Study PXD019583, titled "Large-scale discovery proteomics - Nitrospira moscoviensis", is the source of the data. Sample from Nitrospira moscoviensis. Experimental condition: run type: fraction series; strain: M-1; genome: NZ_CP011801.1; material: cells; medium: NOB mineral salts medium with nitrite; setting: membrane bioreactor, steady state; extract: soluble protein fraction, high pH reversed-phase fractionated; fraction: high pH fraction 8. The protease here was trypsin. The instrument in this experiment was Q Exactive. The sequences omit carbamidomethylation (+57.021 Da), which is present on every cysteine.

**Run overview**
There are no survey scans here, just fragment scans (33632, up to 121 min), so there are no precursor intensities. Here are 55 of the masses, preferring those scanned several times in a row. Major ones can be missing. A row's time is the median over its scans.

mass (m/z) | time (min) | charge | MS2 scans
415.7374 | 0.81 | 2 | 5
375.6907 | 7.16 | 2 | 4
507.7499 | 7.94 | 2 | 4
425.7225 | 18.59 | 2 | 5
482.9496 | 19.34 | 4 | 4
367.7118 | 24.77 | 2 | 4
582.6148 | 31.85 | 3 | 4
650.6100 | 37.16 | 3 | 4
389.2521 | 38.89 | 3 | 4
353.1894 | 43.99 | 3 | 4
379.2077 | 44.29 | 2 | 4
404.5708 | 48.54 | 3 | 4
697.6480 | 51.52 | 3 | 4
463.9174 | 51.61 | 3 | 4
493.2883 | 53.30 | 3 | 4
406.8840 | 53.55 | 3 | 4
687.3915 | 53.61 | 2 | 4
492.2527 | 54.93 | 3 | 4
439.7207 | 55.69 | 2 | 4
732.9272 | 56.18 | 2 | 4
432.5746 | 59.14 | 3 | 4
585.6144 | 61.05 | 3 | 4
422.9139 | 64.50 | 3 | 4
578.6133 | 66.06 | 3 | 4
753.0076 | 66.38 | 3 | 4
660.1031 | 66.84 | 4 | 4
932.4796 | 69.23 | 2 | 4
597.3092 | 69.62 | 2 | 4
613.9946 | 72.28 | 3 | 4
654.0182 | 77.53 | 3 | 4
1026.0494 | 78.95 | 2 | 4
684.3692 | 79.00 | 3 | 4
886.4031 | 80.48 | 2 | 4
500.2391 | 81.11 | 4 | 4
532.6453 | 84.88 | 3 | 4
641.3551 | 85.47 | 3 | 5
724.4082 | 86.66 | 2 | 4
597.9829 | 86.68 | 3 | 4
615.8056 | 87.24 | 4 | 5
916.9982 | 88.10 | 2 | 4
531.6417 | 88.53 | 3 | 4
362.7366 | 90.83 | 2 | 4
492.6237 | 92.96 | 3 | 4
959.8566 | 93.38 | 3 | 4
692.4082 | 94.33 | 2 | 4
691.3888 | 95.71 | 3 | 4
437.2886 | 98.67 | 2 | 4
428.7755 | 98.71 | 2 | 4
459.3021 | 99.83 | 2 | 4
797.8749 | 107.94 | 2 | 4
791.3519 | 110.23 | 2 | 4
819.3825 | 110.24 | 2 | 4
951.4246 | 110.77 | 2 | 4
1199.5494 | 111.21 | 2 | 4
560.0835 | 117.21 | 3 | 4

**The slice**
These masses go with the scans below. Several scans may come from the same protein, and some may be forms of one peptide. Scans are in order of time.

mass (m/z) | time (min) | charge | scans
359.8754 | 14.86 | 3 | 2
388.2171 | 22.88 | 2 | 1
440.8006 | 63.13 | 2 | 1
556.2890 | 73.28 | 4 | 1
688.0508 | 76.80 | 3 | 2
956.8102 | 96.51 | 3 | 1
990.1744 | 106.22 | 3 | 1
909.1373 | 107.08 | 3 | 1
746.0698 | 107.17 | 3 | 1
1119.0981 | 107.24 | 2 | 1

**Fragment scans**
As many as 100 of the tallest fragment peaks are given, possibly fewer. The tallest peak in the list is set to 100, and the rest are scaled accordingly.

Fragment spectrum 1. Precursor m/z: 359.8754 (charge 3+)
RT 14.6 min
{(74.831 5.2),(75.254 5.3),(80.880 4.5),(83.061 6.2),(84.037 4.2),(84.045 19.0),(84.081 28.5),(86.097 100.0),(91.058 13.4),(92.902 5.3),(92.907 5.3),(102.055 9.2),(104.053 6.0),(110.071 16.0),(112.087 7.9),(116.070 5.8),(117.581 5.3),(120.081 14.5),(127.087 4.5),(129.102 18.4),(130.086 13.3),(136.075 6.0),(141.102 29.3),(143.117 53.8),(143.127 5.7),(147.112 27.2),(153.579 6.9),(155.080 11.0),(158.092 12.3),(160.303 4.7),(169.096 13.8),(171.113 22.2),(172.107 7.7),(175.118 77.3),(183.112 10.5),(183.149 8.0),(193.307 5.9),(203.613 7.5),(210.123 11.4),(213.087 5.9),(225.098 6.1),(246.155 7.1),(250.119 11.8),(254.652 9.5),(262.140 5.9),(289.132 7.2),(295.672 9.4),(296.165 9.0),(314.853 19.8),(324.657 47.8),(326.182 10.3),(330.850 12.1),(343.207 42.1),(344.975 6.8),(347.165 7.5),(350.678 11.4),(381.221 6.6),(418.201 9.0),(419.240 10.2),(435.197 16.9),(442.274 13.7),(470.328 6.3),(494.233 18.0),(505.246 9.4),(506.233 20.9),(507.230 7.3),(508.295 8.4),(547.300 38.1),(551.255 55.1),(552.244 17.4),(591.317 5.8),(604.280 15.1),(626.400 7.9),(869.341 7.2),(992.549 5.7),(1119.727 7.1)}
Plausible peptides:
#1 QVSHAIVPAR | very strong
Source protein: Glucose-6-phosphate isomerase (NITMOv2_0275, A0A0K2G769)
Peak assignments: {"imm Q-NH3": 84.045, "imm L/I": 86.097, "imm H": 110.071, "imm R-NH3": 112.087, "y1-NH3": 158.092, "y3++": 172.107, "y1": 175.118, "b2-H2O": 210.123, "y2": 246.155, "y3-NH3": 326.182, "y3": 343.207, "b4-NH3": 435.197, "y4": 442.274, "b5-H2O": 505.246, "b5-NH3": 506.233, "y6": 626.400}

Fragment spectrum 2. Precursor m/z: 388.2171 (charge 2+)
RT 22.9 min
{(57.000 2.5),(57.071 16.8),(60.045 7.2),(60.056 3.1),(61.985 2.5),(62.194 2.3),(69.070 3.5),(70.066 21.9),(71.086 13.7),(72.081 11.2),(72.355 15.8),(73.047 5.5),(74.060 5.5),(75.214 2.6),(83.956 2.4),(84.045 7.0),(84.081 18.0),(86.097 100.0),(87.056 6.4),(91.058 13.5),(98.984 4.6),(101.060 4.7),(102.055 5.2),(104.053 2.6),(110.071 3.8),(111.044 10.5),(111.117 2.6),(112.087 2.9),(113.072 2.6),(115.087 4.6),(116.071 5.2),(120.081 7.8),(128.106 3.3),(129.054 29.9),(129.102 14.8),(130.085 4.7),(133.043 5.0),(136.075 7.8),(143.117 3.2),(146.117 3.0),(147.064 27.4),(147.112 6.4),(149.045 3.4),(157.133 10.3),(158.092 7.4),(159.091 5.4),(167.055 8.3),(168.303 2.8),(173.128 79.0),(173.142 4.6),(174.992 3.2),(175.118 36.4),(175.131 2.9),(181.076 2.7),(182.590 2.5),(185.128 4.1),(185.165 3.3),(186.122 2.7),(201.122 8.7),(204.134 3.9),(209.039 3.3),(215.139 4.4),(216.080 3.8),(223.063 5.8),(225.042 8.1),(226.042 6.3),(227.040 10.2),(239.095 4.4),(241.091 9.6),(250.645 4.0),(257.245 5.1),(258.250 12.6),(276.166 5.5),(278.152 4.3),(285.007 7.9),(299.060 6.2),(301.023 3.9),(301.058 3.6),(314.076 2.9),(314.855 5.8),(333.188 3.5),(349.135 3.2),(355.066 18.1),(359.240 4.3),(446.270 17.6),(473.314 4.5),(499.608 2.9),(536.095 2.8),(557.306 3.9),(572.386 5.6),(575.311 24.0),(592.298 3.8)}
Plausible peptides:
#1 SLESAIR | weak
Source protein: Glucose-6-phosphate isomerase (NITMOv2_0275, A0A0K2G769), if the peptide is right
Peak assignments: {"a1": 60.045, "imm E-H2O": 84.045, "imm L/I": 86.097, "imm E": 102.055, "imm R-NH3": 112.087, "y1-NH3": 158.092, "a2": 173.128, "y1": 175.118, "b2": 201.122, "y3": 359.240, "y4": 446.270, "y5-H2O": 557.306, "y5": 575.311}

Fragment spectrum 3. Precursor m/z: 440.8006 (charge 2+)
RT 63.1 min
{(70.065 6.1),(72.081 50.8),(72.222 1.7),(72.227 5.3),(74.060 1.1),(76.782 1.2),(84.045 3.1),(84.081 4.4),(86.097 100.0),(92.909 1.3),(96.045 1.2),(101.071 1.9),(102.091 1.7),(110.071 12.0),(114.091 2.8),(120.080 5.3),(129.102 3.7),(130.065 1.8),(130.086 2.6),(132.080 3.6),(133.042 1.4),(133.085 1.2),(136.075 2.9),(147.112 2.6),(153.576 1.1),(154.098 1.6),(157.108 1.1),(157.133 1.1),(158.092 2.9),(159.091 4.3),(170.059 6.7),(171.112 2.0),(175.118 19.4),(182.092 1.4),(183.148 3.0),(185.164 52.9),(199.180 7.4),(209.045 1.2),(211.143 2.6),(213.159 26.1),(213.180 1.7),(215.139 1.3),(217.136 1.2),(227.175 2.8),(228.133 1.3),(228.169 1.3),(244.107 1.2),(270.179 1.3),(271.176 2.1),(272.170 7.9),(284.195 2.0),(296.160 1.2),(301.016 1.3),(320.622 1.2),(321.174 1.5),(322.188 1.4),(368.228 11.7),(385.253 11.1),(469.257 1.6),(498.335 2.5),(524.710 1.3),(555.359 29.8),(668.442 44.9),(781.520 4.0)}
Plausible peptides:
#1 VLLGLPLR | very strong
Source protein: Putative pre-16S rRNA nuclease (yqgF, A0A0K2GDI2)
Peak assignments: {"imm P": 70.065, "imm V": 72.081, "imm L/I": 86.097, "y1-H2O": 157.108, "y1-NH3": 158.092, "LG internal": 171.112, "y1": 175.118, "LP-CO internal": 183.148, "a2": 185.164, "LL-CO internal": 199.180, "LP internal": 211.143, "b2": 213.159, "LL internal": 227.175, "y2-NH3": 271.176, "LLG internal": 284.195, "y3-NH3": 368.228, "y3": 385.253, "y4": 498.335, "y5": 555.359, "y6": 668.442, "y7": 781.520}

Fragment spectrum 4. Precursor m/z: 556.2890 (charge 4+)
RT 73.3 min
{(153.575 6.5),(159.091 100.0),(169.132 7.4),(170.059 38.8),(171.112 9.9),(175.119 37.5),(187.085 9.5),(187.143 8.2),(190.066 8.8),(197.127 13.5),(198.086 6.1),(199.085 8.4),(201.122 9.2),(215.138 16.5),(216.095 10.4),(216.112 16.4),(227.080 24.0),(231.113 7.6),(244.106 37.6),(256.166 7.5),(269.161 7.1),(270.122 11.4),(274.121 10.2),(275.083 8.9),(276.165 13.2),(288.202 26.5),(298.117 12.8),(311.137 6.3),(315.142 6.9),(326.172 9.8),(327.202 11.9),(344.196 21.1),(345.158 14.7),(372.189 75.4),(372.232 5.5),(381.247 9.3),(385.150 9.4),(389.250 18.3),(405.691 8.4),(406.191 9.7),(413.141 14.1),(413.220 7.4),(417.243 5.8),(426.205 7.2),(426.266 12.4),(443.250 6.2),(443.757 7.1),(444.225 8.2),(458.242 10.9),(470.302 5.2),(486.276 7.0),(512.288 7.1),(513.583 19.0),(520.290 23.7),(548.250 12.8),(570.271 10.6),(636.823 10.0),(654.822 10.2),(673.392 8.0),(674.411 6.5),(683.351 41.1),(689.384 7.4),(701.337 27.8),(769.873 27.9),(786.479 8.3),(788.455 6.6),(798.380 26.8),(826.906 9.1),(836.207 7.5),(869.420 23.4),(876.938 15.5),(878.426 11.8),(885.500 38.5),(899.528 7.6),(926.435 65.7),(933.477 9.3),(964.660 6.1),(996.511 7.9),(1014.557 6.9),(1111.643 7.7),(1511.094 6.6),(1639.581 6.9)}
Plausible peptides:
#1 LGWLTLHEQMPERVDELR | very strong
Source protein: Glucose-6-phosphate isomerase (NITMOv2_0275, A0A0K2G769)
Peak assignments: {"imm W": 159.091, "b2": 171.112, "y1": 175.119, "y2": 288.202, "y3": 417.243, "GWLT internal": 458.242, "y12+++": 513.583, "y10++": 636.823, "b17+++": 683.351, "y11++": 701.337, "y12++": 769.873, "y14++": 876.938, "y15++": 933.477, "y8-NH3": 996.511}

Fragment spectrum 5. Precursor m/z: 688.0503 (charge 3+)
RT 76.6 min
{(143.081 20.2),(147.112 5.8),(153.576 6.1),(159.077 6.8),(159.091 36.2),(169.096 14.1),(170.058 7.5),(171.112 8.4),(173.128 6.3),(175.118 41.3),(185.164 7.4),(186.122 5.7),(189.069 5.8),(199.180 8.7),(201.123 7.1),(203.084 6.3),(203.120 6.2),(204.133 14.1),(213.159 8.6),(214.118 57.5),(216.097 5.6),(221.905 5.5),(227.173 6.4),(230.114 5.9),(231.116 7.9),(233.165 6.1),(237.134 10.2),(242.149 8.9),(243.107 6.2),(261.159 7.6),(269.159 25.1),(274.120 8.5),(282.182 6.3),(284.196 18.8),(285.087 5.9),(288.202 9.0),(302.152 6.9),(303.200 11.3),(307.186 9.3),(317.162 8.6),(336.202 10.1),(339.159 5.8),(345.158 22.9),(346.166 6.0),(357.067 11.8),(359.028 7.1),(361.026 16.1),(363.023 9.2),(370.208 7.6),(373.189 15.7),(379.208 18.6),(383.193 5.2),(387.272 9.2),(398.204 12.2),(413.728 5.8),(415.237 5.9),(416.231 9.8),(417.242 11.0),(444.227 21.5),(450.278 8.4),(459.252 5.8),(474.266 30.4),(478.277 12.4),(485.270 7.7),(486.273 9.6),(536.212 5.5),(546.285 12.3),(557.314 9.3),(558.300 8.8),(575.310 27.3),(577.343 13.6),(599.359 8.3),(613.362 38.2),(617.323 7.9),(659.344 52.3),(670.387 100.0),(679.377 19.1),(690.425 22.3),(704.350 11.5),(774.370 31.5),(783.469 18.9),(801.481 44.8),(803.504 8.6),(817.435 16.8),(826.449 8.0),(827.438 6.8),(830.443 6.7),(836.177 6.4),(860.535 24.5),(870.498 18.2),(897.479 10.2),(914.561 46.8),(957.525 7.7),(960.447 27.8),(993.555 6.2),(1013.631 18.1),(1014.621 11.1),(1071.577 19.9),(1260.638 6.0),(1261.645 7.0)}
Plausible peptides:
#1 IQHVVLLGMGGSSLGPEVLR | very strong
Source protein: Glucose-6-phosphate isomerase (NITMOv2_0275, A0A0K2G769)
Peak assignments: {"y1": 175.118, "b2": 242.149, "LLG internal": 284.196, "y2": 288.202, "LGM internal": 302.152, "y5++": 307.186, "HVV internal": 336.202, "b3": 379.208, "GPEV internal": 383.193, "y3": 387.272, "LLGM internal": 415.237, "a4": 450.278, "b4": 478.277, "b5": 577.343, "y5": 613.362, "y6": 670.387, "b6": 690.425, "y7": 783.469, "b7": 803.504, "b8": 860.535, "y8": 870.498, "y9": 957.525, "y11": 1071.577}

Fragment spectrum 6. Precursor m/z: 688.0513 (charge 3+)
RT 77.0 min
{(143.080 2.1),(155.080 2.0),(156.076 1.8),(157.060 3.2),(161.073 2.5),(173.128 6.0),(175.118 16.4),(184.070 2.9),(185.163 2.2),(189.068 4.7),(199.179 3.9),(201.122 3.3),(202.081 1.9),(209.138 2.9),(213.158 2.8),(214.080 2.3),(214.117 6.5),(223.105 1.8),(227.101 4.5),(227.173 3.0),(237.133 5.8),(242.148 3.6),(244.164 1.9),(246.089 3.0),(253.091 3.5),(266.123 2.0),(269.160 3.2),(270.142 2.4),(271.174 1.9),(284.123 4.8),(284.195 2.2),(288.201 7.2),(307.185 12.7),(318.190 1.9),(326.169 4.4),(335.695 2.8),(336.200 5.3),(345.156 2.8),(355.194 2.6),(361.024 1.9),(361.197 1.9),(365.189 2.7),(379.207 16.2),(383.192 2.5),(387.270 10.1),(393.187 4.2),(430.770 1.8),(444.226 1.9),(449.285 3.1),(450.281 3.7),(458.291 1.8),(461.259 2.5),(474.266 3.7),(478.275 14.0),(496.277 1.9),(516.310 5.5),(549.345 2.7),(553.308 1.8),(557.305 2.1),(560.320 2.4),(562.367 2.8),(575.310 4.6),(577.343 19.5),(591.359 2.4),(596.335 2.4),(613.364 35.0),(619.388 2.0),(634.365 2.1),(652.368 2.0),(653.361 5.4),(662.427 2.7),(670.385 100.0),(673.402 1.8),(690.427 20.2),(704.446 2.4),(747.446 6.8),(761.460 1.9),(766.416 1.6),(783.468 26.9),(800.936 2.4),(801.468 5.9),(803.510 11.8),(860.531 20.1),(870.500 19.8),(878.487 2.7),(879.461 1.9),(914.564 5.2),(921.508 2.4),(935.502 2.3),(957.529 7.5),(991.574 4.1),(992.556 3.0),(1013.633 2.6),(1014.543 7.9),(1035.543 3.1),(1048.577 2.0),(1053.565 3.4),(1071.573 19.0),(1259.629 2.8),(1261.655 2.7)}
The same precursor as scan 5 and at about the same time. Recurring here: that scan's y3, y5, y5++, y6, y7, y8, y9 and y11.
Plausible peptides:
#1 IQHVVLLGMGGSSLGPEVLR | very strong
Source protein: Glucose-6-phosphate isomerase (NITMOv2_0275, A0A0K2G769)
Peak assignments: {"GP internal": 155.080, "GM-CO internal": 161.073, "SL-CO internal": 173.128, "y1": 175.118, "GGS-H2O internal": 184.070, "VL-CO internal": 185.163, "GM internal": 189.068, "LL-CO internal": 199.179, "SL internal": 201.122, "GGS internal": 202.081, "HV-CO internal": 209.138, "VL internal": 213.158, "PE internal": 227.101, "LL internal": 227.173, "HV internal": 237.133, "b2": 242.148, "GMG internal": 246.089, "QH internal": 266.123, "y2-NH3": 271.174, "GPE internal": 284.123, "LLG internal": 284.195, "y2": 288.201, "y5++": 307.185, "PEV internal": 326.169, "y6++": 335.695, "HVV internal": 336.200, "SLGP internal": 355.194, "b3-H2O": 361.197, "QHV internal": 365.189, "b3": 379.207, "GPEV internal": 383.192, "y3": 387.270, "b8++": 430.770, "HVVL internal": 449.285, "a4": 450.281, "b4": 478.275, "y4": 516.310, "a5": 549.345, "b11++": 553.308, "b5-NH3": 560.320, "b5": 577.343, "y5-NH3": 596.335, "y5": 613.364, "y6-H2O": 652.368, "y6-NH3": 653.361, "a6": 662.427, "y6": 670.385, "b6-NH3": 673.402, "b6": 690.427, "y7": 783.468, "b7": 803.510, "b8": 860.531, "y8": 870.500, "b18-NH3++": 879.461, "y9": 957.529, "b9": 991.574, "y10": 1014.543, "y11-H2O": 1053.565, "y11": 1071.573, "y13": 1259.629, "b13-H2O": 1261.655}

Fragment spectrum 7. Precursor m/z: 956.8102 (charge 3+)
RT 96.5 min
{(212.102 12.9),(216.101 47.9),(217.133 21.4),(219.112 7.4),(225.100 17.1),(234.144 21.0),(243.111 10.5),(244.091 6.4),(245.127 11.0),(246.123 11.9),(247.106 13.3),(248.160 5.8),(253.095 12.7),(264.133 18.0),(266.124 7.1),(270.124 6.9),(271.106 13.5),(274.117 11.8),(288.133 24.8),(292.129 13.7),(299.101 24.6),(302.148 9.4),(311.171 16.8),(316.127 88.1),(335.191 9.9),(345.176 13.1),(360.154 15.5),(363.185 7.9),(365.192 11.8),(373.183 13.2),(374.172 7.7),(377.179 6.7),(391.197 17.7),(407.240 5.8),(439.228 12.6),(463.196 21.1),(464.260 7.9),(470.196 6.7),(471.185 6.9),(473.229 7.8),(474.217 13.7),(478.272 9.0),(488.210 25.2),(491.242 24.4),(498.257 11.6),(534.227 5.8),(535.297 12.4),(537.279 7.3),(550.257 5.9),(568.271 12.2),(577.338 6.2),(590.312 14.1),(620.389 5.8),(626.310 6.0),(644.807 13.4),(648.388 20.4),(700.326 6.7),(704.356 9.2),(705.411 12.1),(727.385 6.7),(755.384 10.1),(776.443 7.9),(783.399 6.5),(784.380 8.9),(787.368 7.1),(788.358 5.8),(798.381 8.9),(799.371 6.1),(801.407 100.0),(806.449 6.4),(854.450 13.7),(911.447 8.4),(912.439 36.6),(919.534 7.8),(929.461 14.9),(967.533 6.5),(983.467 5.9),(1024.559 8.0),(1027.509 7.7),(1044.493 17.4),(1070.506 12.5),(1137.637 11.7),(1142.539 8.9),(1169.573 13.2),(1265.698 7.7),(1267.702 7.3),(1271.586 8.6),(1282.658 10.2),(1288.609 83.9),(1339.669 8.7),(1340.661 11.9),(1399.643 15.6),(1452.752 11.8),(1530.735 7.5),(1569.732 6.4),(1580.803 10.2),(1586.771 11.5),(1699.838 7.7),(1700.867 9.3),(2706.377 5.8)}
Plausible peptides:
#1 WEFATAVAGHVLGIQPFDQPNVQESK | very strong
Source protein: Glucose-6-phosphate isomerase (NITMOv2_0275, A0A0K2G769)
Peak assignments: {"PN internal": 212.102, "PF-CO internal": 217.133, "FA internal": 219.112, "y2": 234.144, "DQ internal": 244.091, "PF internal": 245.127, "y4++": 246.123, "AGH internal": 266.124, "a2": 288.133, "PNV internal": 311.171, "b2": 316.127, "y3-H2O": 345.176, "PFD internal": 360.154, "y3": 363.185, "VAGH internal": 365.192, "QPF internal": 373.183, "FATA internal": 391.197, "GHVL internal": 407.240, "QPNV internal": 439.228, "b3": 463.196, "y4-H2O": 473.229, "y4-NH3": 474.217, "QPFD internal": 488.210, "y4": 491.242, "b4": 534.227, "PNVQE internal": 568.271, "y5": 590.312, "y11++": 644.807, "y12-NH3++": 700.326, "y6": 704.356, "y7-H2O": 783.399, "y7-NH3": 784.380, "b7-H2O": 787.368, "y7": 801.407, "y8-H2O": 911.447, "y8-NH3": 912.439, "y8": 929.461, "y9": 1044.493, "b10": 1070.506, "b11": 1169.573, "y11-NH3": 1271.586, "b12": 1282.658, "y11": 1288.609, "b13": 1339.669, "b13 iso1": 1340.661, "y12-NH3": 1399.643, "b14": 1452.752, "y14-NH3": 1569.732, "b15": 1580.803, "y14": 1586.771, "y15": 1699.838}

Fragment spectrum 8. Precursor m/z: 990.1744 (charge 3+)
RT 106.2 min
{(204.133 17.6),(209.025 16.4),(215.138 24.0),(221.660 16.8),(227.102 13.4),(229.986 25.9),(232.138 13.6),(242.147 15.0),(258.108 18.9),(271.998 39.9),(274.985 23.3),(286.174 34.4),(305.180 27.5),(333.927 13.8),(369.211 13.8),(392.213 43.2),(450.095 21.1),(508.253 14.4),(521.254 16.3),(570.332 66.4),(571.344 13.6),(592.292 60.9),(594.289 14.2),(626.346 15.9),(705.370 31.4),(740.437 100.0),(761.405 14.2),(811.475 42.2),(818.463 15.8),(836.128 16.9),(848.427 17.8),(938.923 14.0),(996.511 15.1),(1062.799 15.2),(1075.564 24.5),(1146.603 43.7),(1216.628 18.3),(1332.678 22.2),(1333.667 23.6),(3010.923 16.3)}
Plausible peptides:
#1 DKTTIMASPSIATFGLWAEQLLAESTGK isolated at M+2 | strong
Source protein: Glucose-6-phosphate isomerase (NITMOv2_0275, A0A0K2G769)
Peak assignments: {"y2": 204.133, "b2-NH3": 227.102, "IAT internal": 286.174, "y3": 305.180, "PSIA internal": 369.211, "y4": 392.213, "y5": 521.254, "y6": 592.292, "y7": 705.370, "y8": 818.463, "b8": 848.427, "y10": 1075.564, "y11": 1146.603, "b12": 1216.628, "y12": 1332.678}

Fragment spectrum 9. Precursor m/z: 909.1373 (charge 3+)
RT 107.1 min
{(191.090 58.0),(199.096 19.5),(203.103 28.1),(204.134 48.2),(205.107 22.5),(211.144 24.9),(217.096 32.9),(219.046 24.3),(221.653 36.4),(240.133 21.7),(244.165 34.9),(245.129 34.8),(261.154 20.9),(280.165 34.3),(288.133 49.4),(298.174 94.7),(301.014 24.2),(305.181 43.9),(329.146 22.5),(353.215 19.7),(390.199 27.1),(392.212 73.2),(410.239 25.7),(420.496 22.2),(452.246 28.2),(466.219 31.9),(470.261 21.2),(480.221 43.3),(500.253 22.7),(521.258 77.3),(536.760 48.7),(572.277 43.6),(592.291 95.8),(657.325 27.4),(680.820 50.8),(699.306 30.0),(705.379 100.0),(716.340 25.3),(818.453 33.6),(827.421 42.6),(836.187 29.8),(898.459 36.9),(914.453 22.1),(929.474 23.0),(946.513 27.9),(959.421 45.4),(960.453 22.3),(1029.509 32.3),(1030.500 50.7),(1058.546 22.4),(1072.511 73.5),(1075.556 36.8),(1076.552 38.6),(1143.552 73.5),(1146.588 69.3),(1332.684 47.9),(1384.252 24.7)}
Plausible peptides:
#1 TTIMASPSIATFGLWAEQLLAESTGK isolated at M+2 | strong
Source protein: Glucose-6-phosphate isomerase (NITMOv2_0275, A0A0K2G769)
Peak assignments: {"b2": 203.103, "y2": 204.134, "y6-NH3++": 288.133, "b3-H2O": 298.174, "y3": 305.181, "AEQ internal": 329.146, "y4": 392.212, "PSIAT internal": 470.261, "b5-H2O": 500.253, "y5": 521.258, "y6": 592.291, "y7": 705.379, "y8": 818.453, "y9": 946.513, "y10-NH3": 1058.546, "y10": 1075.556, "y10 iso1": 1076.552, "y11": 1146.588, "y12": 1332.684}

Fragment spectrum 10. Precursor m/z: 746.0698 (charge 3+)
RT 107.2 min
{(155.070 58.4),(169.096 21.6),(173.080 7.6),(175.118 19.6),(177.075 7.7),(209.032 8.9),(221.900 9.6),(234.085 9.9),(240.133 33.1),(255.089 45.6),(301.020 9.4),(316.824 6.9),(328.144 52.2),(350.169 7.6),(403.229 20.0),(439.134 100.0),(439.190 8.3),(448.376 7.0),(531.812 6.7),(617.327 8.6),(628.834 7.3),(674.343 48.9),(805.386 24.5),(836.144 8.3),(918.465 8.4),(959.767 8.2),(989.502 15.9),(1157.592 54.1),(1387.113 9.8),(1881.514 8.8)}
Plausible peptides:
#1 YSVLSLFGLVPAALMGVDVER | very strong
Source protein: Glucose-6-phosphate isomerase (NITMOv2_0275, A0A0K2G769)
Peak assignments: {"y1": 175.118, "PAA internal": 240.133, "b3": 350.169, "y3": 403.229, "y5": 617.327, "y12++": 628.834, "y6": 674.343, "y7": 805.386, "y8": 918.465, "y9": 989.502, "y11": 1157.592}

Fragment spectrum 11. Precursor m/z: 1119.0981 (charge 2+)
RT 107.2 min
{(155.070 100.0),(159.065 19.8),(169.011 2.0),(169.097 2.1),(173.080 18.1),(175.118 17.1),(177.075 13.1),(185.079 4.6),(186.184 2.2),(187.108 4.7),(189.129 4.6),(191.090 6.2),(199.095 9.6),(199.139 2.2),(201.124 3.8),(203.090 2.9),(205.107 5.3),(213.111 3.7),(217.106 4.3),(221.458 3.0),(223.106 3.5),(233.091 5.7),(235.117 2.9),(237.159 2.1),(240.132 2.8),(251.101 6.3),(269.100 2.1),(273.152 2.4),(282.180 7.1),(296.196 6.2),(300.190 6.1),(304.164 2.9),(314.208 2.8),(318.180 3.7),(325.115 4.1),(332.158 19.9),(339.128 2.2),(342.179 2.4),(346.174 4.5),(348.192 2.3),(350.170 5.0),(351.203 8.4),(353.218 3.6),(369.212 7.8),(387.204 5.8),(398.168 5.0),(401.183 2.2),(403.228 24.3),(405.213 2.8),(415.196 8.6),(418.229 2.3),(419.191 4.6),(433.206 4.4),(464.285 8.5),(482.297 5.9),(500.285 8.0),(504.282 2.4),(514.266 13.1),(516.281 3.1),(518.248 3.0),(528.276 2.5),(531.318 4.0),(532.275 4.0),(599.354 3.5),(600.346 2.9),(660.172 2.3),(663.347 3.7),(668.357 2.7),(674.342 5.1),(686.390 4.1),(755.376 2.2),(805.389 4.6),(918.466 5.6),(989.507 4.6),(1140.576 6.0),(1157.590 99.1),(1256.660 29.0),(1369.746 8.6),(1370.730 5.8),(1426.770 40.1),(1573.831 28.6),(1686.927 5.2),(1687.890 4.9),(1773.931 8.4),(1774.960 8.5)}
Plausible peptides:
#1 YSVLSLFGLVPAALMGVDVER isolated at M+1 | very strong
Source protein: Glucose-6-phosphate isomerase (NITMOv2_0275, A0A0K2G769)
Peak assignments: {"PA internal": 169.097, "y1": 175.118, "SV internal": 187.108, "LS internal": 201.124, "a2": 223.106, "b2-H2O": 233.091, "PAA internal": 240.132, "b2": 251.101, "SVL-H2O internal": 282.180, "LSL-H2O internal": 296.196, "SVL internal": 300.190, "y2": 304.164, "LSL internal": 314.208, "LFG internal": 318.180, "b3-H2O": 332.158, "SLF internal": 348.192, "b3": 350.170, "PAAL internal": 353.218, "AALM internal": 387.204, "y3": 403.228, "SLFG internal": 405.213, "y4": 518.248, "b5-H2O": 532.275, "y6": 674.342, "y7": 805.389, "y8": 918.466, "y9": 989.507, "y11-NH3": 1140.576, "y11": 1157.590, "y12": 1256.660, "y13": 1369.746, "y14": 1426.770, "y15": 1573.831, "y16": 1686.927, "y17": 1773.931}

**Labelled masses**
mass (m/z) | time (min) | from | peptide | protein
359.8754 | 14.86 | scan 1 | QVSHAIVPAR | Glucose-6-phosphate isomerase (A0A0K2G769)
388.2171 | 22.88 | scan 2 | SLESAIR (only a guess) | Glucose-6-phosphate isomerase (A0A0K2G769), if the peptide is right
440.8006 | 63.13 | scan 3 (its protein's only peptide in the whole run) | VLLGLPLR | yqgF (rests on one peptide)
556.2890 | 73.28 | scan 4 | LGWLTLHEQMPERVDELR | Glucose-6-phosphate isomerase (A0A0K2G769)
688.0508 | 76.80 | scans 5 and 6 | IQHVVLLGMGGSSLGPEVLR | Glucose-6-phosphate isomerase (A0A0K2G769)
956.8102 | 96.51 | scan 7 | WEFATAVAGHVLGIQPFDQPNVQESK | Glucose-6-phosphate isomerase (A0A0K2G769)
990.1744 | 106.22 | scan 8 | DKTTIMASPSIATFGLWAEQLLAESTGK isolated at M+2 | Glucose-6-phosphate isomerase (A0A0K2G769)
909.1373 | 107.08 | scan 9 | TTIMASPSIATFGLWAEQLLAESTGK isolated at M+2 | Glucose-6-phosphate isomerase (A0A0K2G769)
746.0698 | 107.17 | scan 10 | YSVLSLFGLVPAALMGVDVER | Glucose-6-phosphate isomerase (A0A0K2G769)
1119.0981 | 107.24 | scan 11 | YSVLSLFGLVPAALMGVDVER isolated at M+1 | Glucose-6-phosphate isomerase (A0A0K2G769)

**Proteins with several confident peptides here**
- Scans 1, 4, 5, 6, 7, 8, 9, 10 and 11: 7 peptides of Glucose-6-phosphate isomerase (NITMOv2_0275, A0A0K2G769). These scans cover residues 52-69, 80-99, 124-133, 204-224, 262-289 and 359-384 of its 564 residues. Scan 2 may belong here too.